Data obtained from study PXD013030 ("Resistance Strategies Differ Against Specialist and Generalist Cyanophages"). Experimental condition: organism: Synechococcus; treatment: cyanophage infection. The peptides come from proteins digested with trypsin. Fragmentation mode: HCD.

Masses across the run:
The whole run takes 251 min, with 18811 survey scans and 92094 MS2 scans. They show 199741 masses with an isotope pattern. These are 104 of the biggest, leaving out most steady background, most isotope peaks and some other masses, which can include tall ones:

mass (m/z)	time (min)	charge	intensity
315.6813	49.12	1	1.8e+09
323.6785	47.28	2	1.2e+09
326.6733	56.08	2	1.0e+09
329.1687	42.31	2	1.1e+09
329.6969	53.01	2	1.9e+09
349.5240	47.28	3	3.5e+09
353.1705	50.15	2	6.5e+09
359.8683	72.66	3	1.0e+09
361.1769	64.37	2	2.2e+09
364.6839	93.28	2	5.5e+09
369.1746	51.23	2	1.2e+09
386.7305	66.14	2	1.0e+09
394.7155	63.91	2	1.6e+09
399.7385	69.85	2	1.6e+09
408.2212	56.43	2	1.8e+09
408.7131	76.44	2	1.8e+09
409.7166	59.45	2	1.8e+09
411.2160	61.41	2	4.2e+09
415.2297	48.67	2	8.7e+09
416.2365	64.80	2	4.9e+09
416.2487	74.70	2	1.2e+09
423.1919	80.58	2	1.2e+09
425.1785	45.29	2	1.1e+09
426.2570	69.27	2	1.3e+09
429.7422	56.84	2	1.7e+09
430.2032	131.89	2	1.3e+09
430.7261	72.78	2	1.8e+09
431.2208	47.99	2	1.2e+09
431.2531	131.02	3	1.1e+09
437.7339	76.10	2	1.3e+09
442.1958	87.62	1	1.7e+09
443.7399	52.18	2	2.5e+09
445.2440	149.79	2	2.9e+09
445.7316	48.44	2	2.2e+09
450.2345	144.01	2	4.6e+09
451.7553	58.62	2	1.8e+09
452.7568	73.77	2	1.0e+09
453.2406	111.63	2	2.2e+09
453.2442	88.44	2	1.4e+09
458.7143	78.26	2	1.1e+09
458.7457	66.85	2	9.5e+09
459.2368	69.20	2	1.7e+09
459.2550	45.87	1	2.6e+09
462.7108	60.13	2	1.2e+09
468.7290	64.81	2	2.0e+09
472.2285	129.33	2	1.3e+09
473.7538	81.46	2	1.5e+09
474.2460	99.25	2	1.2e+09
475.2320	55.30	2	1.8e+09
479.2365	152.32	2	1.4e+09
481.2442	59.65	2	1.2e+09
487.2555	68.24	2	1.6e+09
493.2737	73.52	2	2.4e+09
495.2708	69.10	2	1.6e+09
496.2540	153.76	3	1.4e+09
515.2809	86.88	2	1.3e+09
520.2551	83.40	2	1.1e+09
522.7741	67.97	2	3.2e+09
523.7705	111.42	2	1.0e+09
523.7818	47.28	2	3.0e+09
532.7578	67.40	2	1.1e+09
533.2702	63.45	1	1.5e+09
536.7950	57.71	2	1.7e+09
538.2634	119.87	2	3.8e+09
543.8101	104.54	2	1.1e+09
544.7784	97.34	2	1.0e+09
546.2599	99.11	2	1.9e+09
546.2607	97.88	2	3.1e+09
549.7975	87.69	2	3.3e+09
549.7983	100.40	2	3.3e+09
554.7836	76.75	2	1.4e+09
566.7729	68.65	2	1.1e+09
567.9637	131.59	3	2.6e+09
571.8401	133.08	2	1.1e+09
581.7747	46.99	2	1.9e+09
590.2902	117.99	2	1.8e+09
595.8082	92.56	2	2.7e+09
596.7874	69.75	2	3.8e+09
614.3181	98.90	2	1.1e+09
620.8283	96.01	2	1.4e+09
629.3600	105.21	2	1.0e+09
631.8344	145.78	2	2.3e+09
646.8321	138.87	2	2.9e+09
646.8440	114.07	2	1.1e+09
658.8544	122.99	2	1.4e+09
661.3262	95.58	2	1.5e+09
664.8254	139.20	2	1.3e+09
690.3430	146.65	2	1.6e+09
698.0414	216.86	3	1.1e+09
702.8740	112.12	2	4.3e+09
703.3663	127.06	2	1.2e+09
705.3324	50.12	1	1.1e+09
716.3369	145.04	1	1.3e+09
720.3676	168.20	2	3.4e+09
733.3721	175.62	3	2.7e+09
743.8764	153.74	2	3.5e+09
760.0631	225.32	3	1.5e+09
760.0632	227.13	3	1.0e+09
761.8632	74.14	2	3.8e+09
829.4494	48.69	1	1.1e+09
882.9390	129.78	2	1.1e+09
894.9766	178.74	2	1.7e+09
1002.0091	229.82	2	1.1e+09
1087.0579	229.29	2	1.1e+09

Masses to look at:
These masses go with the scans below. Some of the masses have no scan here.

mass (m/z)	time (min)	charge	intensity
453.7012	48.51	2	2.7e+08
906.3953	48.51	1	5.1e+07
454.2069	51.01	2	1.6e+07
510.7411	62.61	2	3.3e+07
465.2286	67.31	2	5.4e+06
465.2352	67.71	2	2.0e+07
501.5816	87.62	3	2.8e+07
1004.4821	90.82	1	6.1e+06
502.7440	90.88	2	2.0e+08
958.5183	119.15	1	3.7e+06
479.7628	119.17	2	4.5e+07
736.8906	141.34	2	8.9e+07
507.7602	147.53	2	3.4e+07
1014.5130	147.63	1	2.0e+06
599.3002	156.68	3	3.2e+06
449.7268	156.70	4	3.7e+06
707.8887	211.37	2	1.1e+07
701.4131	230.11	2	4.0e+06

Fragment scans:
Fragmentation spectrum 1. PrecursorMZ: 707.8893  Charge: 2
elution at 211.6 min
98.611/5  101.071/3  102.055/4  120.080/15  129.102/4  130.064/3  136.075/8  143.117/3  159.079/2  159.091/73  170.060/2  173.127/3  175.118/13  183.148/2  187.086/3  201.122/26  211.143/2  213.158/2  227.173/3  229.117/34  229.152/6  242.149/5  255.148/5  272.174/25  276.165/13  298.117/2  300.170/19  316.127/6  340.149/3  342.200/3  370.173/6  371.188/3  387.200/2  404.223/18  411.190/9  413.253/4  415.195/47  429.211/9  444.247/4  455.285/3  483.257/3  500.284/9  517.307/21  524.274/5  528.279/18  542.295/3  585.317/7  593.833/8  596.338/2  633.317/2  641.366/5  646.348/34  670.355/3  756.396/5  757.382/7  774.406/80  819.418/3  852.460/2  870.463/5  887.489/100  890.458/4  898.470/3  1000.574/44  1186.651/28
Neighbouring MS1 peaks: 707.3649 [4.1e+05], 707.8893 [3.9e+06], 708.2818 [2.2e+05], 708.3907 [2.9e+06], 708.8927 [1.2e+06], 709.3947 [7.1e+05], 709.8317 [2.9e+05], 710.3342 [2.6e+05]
Assigned peaks: 175.12 [y(1) +R]; 276.17 [y(2) +T]; 404.22 [y(3) +Q]; 517.31 [y(4) +L]; 646.35 [y(5) +E]; 774.41 [y(6) +Q]; 887.49 [y(7) +L]; 444.25 [y(7)^2]; 1000.57 [y(8) +L]; 1186.65 [y(9) +W]; 593.83 [y(9)^2]; 229.12 [b(2) +VQ(deam)]; 415.20 [b(3) +W]; 528.28 [b(4) +L]; 641.37 [b(5) +L]; 898.47 [b(7) +QE]; 500.28 [y(4)-NH3]; 756.40 [y(6)-H2O]; 757.38 [y(6)-NH3]; 870.46 [y(7)-NH3]; 585.32 [y(9)-NH3^2]; 201.12 [a(2)]; 387.20 [a(3)]; 227.17 [internal-LL]; 242.15 [internal-LQ]; 272.17 [internal-WL-CO]; 300.17 [internal-WL]; 316.13 [internal-Q(deam)W]; 371.19 [internal-LQE]; 413.25 [internal-WLL]; 429.21 [internal-Q(deam)WL]; 542.30 [internal-Q(deam)WLL]; 101.07 [Imm-Q]; 102.06 [Imm-E]; 159.09 [Imm-W]
Call: VQ(deam)WLLQELQTR (99%)

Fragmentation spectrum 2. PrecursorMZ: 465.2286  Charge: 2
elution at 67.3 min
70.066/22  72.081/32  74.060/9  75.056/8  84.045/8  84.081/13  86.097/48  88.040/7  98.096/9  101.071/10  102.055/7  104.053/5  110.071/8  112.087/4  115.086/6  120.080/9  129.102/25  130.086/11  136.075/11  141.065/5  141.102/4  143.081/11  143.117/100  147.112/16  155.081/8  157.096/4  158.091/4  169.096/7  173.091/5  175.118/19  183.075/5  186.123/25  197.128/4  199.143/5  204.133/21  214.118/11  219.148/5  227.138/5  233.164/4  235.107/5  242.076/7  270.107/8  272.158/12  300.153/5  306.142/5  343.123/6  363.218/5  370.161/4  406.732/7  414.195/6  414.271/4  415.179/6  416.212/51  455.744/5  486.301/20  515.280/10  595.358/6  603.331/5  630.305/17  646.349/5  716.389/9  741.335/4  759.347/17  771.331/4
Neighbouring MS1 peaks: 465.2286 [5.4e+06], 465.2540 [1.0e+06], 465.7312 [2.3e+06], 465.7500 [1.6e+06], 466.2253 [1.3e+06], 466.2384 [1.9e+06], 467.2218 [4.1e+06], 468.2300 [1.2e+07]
Assigned peaks: 147.11 [y(1) +K]; 416.21 [y(4) +PGD]; 515.28 [y(5) +V]; 630.31 [y(6) +D]; 759.35 [y(7) +E]; 300.15 [b(2) +(cam)-IE]; 415.18 [b(3) +D]; 129.10 [y(1)-H2O]; 130.09 [y(1)-NH3]; 741.34 [y(7)-H2O]; 143.12 [a(1)]; 272.16 [a(2)]; 155.08 [internal-PG]; 197.13 [internal-VP]; 270.11 [internal-PGD]; 70.07 [Imm-P]; 72.08 [Imm-V]; 84.05 [Imm-E-H2O]; 84.08 [Imm-K-NH3]; 86.10 [Imm-L/I]; 88.04 [Imm-D]; 102.06 [Imm-E]
Call: (cam)-IEDVPGDK (85%); or anything else (15%)

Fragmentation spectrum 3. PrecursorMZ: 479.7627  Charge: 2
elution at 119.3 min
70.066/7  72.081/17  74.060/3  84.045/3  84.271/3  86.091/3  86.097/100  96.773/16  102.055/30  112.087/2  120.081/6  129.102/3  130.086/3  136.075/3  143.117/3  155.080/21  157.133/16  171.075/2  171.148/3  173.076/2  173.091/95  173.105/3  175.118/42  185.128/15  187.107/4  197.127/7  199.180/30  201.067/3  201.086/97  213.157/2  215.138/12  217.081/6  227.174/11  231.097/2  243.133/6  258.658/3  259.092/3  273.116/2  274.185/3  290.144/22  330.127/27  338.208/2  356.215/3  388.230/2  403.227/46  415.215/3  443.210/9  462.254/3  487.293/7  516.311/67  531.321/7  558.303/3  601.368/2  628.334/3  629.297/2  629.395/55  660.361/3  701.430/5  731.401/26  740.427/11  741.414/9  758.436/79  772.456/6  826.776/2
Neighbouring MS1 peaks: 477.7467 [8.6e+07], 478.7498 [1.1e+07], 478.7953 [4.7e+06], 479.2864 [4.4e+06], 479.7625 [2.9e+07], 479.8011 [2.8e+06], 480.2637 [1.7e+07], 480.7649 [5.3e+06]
Assigned peaks: 175.12 [y(1) +R]; 290.14 [y(2) +D]; 403.23 [y(3) +L]; 516.31 [y(4) +L]; 258.66 [y(4)^2]; 629.40 [y(5) +L]; 758.44 [y(6) +E]; 201.09 [b(2) +AE]; 330.13 [b(3) +E]; 443.21 [b(4) +L]; 273.12 [y(2)-NH3]; 740.43 [y(6)-H2O]; 741.41 [y(6)-NH3]; 173.09 [a(2)]; 415.22 [a(4)]; 199.18 [internal-LL-CO]; 215.14 [internal-EL-CO]; 227.17 [internal-LL]; 231.10 [internal-EE-CO]; 243.13 [internal-EL]; 259.09 [internal-EE]; 338.21 [internal-ELL-H2O]; 356.22 [internal-ELL]; 84.05 [Imm-E-H2O]; 86.10 [Imm-L/I]; 102.06 [Imm-E]; 112.09 [Imm-R-NH3]
Call: AEELLLDR (99%)

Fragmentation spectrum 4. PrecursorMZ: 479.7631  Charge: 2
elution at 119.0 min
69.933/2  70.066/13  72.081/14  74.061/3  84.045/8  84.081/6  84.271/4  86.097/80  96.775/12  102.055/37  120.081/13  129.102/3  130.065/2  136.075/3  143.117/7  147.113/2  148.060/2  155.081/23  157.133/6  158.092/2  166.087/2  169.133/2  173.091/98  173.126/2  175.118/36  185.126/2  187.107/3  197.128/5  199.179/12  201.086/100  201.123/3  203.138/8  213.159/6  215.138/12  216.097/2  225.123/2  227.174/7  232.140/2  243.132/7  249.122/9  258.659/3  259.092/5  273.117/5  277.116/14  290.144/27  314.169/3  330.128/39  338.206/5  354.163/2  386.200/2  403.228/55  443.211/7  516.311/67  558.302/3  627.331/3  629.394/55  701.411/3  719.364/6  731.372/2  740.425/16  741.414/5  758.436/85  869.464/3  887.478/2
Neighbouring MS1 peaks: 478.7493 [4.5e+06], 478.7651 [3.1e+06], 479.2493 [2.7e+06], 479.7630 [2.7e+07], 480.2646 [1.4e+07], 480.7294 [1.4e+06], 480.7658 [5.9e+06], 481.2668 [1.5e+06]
Same precursor as scan 3 and at about the same time. The peaks in common include scan 3's b(4), y(1), y(2), y(3), y(4), y(4)^2, y(5) and y(6).
Assigned peaks: 175.12 [y(1) +R]; 290.14 [y(2) +D]; 403.23 [y(3) +L]; 516.31 [y(4) +L]; 258.66 [y(4)^2]; 629.39 [y(5) +L]; 758.44 [y(6) +E]; 887.48 [y(7) +E]; 201.09 [b(2) +AE]; 330.13 [b(3) +E]; 443.21 [b(4) +L]; 158.09 [y(1)-NH3]; 273.12 [y(2)-NH3]; 386.20 [y(3)-NH3]; 740.43 [y(6)-H2O]; 741.41 [y(6)-NH3]; 869.46 [y(7)-H2O]; 173.09 [a(2)]; 199.18 [internal-LL-CO]; 215.14 [internal-EL-CO]; 225.12 [internal-EL-H2O]; 227.17 [internal-LL]; 243.13 [internal-EL]; 259.09 [internal-EE]; 84.05 [Imm-E-H2O]; 86.10 [Imm-L/I]; 102.06 [Imm-E]
Call: AEELLLDR (99%)

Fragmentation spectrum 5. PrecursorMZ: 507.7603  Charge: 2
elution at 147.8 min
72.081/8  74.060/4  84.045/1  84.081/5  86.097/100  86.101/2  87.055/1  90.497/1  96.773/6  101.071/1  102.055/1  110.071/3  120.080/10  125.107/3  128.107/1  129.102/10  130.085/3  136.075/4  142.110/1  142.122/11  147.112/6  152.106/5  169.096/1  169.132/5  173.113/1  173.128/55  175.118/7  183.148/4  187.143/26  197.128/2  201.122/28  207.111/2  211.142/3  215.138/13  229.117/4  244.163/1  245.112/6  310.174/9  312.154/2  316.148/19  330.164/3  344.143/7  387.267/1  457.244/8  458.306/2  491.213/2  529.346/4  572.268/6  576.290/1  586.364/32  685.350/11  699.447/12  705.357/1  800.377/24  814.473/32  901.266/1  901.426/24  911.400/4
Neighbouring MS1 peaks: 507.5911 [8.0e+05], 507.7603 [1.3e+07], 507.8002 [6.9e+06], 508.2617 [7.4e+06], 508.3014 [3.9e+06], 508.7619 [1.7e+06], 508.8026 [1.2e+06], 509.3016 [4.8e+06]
Assigned peaks: 147.11 [y(1) +K]; 310.17 [y(2) +Y]; 457.24 [y(3) +F]; 572.27 [y(4) +D]; 685.35 [y(5) +L]; 800.38 [y(6) +D]; 901.43 [y(7) +T]; 215.14 [b(2) +LT]; 330.16 [b(3) +D]; 129.10 [y(1)-H2O]; 130.09 [y(1)-NH3]; 197.13 [b(2)-H2O]; 312.15 [b(3)-H2O]; 187.14 [a(2)]; 201.12 [internal-DL-CO]; 229.12 [internal-DL]; 344.14 [internal-DLD]; 491.21 [internal-DLDF]; 74.06 [Imm-T]; 84.08 [Imm-K-NH3]; 86.10 [Imm-L/I]; 120.08 [Imm-F]; 136.08 [Imm-Y]
Call: LTDLDFYK (99%)

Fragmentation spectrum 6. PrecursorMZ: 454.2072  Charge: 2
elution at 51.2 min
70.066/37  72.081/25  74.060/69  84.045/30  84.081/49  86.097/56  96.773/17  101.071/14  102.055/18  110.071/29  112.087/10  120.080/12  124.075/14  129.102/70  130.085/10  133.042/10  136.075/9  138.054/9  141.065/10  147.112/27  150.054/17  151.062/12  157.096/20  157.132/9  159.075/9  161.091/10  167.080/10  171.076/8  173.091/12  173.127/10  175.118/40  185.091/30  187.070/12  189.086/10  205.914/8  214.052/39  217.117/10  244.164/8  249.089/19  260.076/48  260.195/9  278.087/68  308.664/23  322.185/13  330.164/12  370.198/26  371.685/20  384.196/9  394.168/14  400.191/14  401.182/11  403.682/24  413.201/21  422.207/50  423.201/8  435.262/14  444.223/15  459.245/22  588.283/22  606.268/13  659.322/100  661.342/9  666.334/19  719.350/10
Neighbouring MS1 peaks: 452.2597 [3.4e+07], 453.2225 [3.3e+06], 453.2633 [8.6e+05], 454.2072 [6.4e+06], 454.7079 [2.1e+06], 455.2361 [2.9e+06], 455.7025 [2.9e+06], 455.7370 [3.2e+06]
Assigned peaks: 175.12 [y(1) +R]; 322.19 [y(2) +F]; 459.25 [y(3) +H]; 588.28 [y(4) +E]; 659.32 [y(5) +A]; 330.16 [y(5)^2]; 403.68 [y(6)^2 +M(ox)]; 249.09 [b(2) +TM(ox)]; 371.69 [y(6)-CH4SO^2]; 185.09 [b(2)-CH4SO]; 74.06 [a(1)]; 422.21 [precursor-CH4SO^2]; 84.05 [Imm-E-H2O]; 102.06 [Imm-E]; 110.07 [Imm-H]; 112.09 [Imm-R-NH3]; 120.08 [Imm-F]
Call: TM(ox)AEHFR (99%)

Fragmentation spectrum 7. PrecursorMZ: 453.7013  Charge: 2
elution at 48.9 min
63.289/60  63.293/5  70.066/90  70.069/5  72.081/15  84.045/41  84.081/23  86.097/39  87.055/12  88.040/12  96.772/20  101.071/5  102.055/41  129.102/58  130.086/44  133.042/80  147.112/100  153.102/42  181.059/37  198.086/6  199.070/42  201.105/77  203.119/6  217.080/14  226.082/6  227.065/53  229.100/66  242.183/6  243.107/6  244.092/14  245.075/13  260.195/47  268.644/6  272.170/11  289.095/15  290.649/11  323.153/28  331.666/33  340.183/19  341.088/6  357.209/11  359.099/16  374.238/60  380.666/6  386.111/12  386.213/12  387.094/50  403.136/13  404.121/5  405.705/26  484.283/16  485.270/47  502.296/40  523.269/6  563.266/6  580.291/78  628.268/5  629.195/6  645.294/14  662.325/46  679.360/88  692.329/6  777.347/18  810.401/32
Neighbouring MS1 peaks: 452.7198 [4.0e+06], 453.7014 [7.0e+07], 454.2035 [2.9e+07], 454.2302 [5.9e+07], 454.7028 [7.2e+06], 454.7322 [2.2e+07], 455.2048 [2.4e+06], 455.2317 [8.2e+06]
Assigned peaks: 147.11 [y(1) +K]; 260.20 [y(2) +L]; 374.24 [y(3) +N]; 502.30 [y(4) +Q]; 662.33 [y(5) +C(cam)]; 331.67 [y(5)^2]; 777.35 [y(6) +D]; 245.08 [b(2) +ED]; 129.10 [y(1)-H2O]; 130.09 [y(1)-NH3]; 242.18 [y(2)-H2O]; 357.21 [y(3)-NH3]; 484.28 [y(4)-H2O]; 485.27 [y(4)-NH3]; 645.29 [y(5)-NH3]; 323.15 [y(5)-NH3^2]; 380.67 [y(6)-NH3^2]; 227.07 [b(2)-H2O]; 387.09 [b(3)-H2O]; 629.20 [b(5)-H2O]; 102.06 [a(1)]; 217.08 [a(2)]; 403.14 [internal-C(cam)QN]; 404.12 [internal-DC(cam)Q]; 84.05 [Imm-E-H2O]; 84.08 [Imm-K-NH3]; 86.10 [Imm-L/I]; 87.06 [Imm-N]; 88.04 [Imm-D]; 101.07 [Imm-Q]; 133.04 [Imm-C(cam)]
Call: EDC(cam)QNLK (99%)

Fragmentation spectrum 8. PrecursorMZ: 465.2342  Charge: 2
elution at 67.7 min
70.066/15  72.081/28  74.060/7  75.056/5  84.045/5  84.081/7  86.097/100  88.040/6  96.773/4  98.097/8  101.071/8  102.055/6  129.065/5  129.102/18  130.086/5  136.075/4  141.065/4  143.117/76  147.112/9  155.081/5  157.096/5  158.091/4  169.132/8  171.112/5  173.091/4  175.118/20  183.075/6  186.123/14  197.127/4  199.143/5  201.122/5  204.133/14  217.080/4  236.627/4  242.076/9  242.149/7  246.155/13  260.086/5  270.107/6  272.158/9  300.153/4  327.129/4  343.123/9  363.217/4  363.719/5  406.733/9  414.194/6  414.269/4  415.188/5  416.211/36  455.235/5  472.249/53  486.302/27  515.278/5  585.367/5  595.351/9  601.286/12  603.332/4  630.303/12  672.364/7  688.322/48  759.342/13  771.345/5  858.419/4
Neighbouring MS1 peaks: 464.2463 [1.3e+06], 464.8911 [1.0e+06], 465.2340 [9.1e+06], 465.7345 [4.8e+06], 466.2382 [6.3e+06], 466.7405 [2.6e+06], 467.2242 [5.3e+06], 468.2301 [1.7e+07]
Assigned peaks: 147.11 [y(1) +K]; 416.21 [y(4) +PGD]; 515.28 [y(5) +V]; 630.30 [y(6) +D]; 759.34 [y(7) +E]; 171.11 [b(1) +(cam)-I]; 300.15 [b(2) +E]; 129.10 [y(1)-H2O]; 130.09 [y(1)-NH3]; 143.12 [a(1)]; 272.16 [a(2)]; 155.08 [internal-PG]; 169.13 [internal-VP-CO]; 197.13 [internal-VP]; 270.11 [internal-PGD]; 70.07 [Imm-P]; 72.08 [Imm-V]; 84.05 [Imm-E-H2O]; 84.08 [Imm-K-NH3]; 86.10 [Imm-L/I]; 88.04 [Imm-D]; 102.06 [Imm-E]
Call: (cam)-IEDVPGDK (35%); or anything else (65%)

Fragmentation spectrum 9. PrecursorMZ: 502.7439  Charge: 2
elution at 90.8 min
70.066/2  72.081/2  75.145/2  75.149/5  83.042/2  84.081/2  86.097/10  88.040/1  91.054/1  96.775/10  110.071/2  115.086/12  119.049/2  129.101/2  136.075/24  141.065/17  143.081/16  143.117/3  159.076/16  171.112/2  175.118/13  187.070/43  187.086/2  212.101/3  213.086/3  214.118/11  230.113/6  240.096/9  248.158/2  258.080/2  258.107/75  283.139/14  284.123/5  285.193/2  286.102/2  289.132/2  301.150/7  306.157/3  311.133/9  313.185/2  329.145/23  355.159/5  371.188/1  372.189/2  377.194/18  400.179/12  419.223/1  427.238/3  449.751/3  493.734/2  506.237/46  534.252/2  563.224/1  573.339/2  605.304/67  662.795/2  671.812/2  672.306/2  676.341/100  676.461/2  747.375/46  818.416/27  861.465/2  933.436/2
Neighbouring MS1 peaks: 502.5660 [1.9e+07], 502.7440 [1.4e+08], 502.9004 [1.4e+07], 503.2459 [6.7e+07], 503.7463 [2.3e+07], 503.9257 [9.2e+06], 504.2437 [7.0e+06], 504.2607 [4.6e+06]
Assigned peaks: 175.12 [y(1) +R]; 306.16 [y(2) +M]; 377.19 [y(3) +A]; 506.24 [y(4) +E]; 605.30 [y(5) +V]; 676.34 [y(6) +A]; 747.38 [y(7) +A]; 818.42 [y(8) +A]; 933.44 [y(9) +D]; 187.07 [b(2) +AD]; 258.11 [b(3) +A]; 329.15 [b(4) +A]; 400.18 [b(5) +A]; 289.13 [y(2)-NH3]; 240.10 [b(3)-H2O]; 311.13 [b(4)-H2O]; 159.08 [a(2)]; 230.11 [a(3)]; 301.15 [a(4)]; 372.19 [a(5)]; 493.73 [precursor-H2O^2]; 115.09 [internal-AA-CO]; 143.08 [internal-AA]; 143.12 [internal-AV-CO]; 171.11 [internal-AV]; 214.12 [internal-AAA]; 313.19 [internal-AAAV]; 371.19 [internal-AAVE]; 72.08 [Imm-V]; 88.04 [Imm-D]
Call: ADAAAVEAMR (99%)

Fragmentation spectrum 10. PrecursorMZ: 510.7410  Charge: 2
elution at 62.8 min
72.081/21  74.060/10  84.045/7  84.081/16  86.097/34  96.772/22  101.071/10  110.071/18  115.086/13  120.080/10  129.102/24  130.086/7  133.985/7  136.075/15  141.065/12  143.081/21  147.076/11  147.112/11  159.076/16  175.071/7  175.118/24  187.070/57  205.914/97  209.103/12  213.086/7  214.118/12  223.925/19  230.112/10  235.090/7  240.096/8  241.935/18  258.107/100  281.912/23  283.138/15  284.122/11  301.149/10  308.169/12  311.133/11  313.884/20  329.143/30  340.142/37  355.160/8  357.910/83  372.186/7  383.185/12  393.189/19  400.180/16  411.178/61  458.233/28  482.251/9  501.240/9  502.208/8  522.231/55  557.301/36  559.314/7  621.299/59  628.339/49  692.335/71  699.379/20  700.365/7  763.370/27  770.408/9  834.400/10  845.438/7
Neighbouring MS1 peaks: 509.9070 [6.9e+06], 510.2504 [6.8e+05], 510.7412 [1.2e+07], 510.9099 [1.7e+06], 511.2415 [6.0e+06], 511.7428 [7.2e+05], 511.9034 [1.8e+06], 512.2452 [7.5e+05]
Against scan 9, this peptide measures about 15.99 Da heavier. The peaks in common include scan 9's b(2), b(3), b(4), b(5) and y(1). Moved by the same mass: that scan's y(3) to 393.19, y(4) to 522.23, y(5) to 621.30, y(6) to 692.34, y(7) to 763.37.
Assigned peaks: 175.12 [y(1) +R]; 393.19 [y(3) +AM(ox)]; 522.23 [y(4) +E]; 621.30 [y(5) +V]; 692.34 [y(6) +A]; 763.37 [y(7) +A]; 187.07 [b(2) +AD]; 258.11 [b(3) +A]; 329.14 [b(4) +A]; 400.18 [b(5) +A]; 458.23 [y(4)-CH4SO]; 557.30 [y(5)-CH4SO]; 628.34 [y(6)-CH4SO]; 699.38 [y(7)-CH4SO]; 770.41 [y(8)-CH4SO]; 240.10 [b(3)-H2O]; 311.13 [b(4)-H2O]; 159.08 [a(2)]; 230.11 [a(3)]; 301.15 [a(4)]; 372.19 [a(5)]; 214.12 [internal-AAA]; 72.08 [Imm-V]; 84.05 [Imm-E-H2O]
Call: ADAAAVEAM(ox)R (99%)

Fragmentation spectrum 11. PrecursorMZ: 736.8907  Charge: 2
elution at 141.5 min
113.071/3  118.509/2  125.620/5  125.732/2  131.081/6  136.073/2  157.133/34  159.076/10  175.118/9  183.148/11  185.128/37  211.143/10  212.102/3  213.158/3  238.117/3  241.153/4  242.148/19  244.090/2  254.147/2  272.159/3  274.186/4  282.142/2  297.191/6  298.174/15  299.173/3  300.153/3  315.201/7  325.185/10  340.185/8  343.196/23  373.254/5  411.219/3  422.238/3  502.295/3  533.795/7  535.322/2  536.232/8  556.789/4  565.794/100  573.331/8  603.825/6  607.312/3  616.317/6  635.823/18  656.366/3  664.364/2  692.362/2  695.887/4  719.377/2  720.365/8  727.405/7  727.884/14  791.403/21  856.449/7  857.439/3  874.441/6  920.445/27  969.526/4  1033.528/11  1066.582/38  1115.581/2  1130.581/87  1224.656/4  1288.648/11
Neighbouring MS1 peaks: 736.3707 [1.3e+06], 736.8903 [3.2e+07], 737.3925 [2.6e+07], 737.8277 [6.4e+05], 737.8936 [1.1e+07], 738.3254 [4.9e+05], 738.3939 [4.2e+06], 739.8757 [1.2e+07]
Assigned peaks: none
Call: unknown

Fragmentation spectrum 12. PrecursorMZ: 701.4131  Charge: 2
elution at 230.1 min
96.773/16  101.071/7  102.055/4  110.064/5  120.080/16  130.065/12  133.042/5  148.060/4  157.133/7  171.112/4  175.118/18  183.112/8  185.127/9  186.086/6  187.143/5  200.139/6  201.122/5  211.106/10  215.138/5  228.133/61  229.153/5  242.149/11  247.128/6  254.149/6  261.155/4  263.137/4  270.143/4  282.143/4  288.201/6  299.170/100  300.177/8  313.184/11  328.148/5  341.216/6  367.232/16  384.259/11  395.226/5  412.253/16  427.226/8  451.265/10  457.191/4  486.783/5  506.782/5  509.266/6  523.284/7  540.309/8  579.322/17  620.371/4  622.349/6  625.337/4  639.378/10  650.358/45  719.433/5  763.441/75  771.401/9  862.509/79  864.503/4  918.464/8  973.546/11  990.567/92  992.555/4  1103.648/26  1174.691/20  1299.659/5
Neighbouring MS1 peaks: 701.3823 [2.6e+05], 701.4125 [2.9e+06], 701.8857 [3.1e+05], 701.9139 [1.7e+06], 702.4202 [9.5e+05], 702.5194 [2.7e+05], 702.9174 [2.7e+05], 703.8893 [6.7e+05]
Assigned peaks: 175.12 [y(1) +R]; 288.20 [y(2) +L]; 451.27 [y(3) +Y]; 579.32 [y(4) +Q]; 650.36 [y(5) +A]; 763.44 [y(6) +I]; 862.51 [y(7) +V]; 990.57 [y(8) +Q]; 1103.65 [y(9) +L]; 1174.69 [y(10) +A]; 228.13 [b(2) +LN]; 299.17 [b(3) +A]; 412.25 [b(4) +L]; 540.31 [b(5) +Q]; 639.38 [b(6) +V]; 973.55 [y(8)-NH3]; 211.11 [b(2)-NH3]; 282.14 [b(3)-NH3]; 395.23 [b(4)-NH3]; 523.28 [b(5)-NH3]; 622.35 [b(6)-NH3]; 200.14 [a(2)]; 384.26 [a(4)]; 157.13 [internal-AL-CO]; 185.13 [internal-AL]; 186.09 [internal-NA]; 242.15 [internal-LQ]; 313.18 [internal-ALQ]; 341.22 [internal-LQV]; 427.23 [internal-NALQ]; 101.07 [Imm-Q]
Call: LNALQVIAQYLR (99%)

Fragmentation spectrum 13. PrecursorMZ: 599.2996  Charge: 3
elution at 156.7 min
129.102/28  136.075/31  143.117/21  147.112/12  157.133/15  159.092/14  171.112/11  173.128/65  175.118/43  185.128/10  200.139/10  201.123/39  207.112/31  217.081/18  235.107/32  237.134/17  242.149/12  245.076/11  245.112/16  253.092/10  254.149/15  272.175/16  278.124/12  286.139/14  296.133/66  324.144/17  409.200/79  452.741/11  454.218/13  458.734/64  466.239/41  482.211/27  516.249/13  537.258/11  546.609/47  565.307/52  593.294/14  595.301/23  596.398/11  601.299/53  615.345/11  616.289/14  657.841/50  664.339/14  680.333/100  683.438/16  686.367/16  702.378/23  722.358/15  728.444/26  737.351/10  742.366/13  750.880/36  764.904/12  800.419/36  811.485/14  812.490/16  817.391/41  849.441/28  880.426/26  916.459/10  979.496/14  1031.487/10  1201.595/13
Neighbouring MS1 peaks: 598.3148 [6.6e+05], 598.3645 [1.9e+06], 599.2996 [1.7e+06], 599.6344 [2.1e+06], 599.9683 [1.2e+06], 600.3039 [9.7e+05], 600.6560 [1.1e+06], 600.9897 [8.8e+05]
Assigned peaks: 175.12 [y(1) +R]; 466.24 [y(4) +GAY]; 565.31 [y(5) +V]; 680.33 [y(6) +D]; 817.39 [y(7) +H]; 409.20 [y(7)^2]; 916.46 [y(8) +V]; 458.73 [y(8)^2]; 1031.49 [y(9) +D]; 516.25 [y(9)^2]; 1201.60 [y(11) +GL]; 601.30 [y(11)^2]; 657.84 [y(12)^2 +L]; 750.88 [y(13)^2 +W]; 546.61 [y(14)^3 +H]; 296.13 [b(3) +TGH]; 482.21 [b(4) +W]; 595.30 [b(5) +L]; 880.43 [b(8) +GLD]; 979.50 [b(9) +V]; 616.29 [b(11)^2 +HD]; 742.37 [y(13)-NH3^2]; 278.12 [b(3)-H2O]; 454.22 [a(4)]; 593.29 [precursor-H2O^3]; 143.12 [internal-LG-CO]; 171.11 [internal-LG]; 207.11 [internal-AY-CO]; 235.11 [internal-AY]; 237.13 [internal-VH]; 253.09 [internal-HD]; 286.14 [internal-GLD]; 324.14 [internal-HW]; 136.08 [Imm-Y]; 159.09 [Imm-W]
Call: TGHWLGLDVHDVGAYR (99%)

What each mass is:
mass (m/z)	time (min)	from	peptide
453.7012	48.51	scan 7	EDC(cam)QNLK
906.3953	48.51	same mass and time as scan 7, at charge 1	EDC(cam)QNLK
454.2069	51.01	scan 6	TM(ox)AEHFR
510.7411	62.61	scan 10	ADAAAVEAM(ox)R
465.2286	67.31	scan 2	(cam)-IEDVPGDK
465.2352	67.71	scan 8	(cam)-IEDVPGDK (only a guess)
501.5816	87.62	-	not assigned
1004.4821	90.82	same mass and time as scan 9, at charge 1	ADAAAVEAMR
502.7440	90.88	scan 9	ADAAAVEAMR
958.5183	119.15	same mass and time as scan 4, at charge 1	AEELLLDR
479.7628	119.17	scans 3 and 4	AEELLLDR
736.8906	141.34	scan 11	not assigned
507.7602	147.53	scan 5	LTDLDFYK
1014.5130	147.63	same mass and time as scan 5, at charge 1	LTDLDFYK
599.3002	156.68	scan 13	TGHWLGLDVHDVGAYR
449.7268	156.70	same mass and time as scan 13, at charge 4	TGHWLGLDVHDVGAYR
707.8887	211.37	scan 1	VQ(deam)WLLQELQTR
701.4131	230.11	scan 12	LNALQVIAQYLR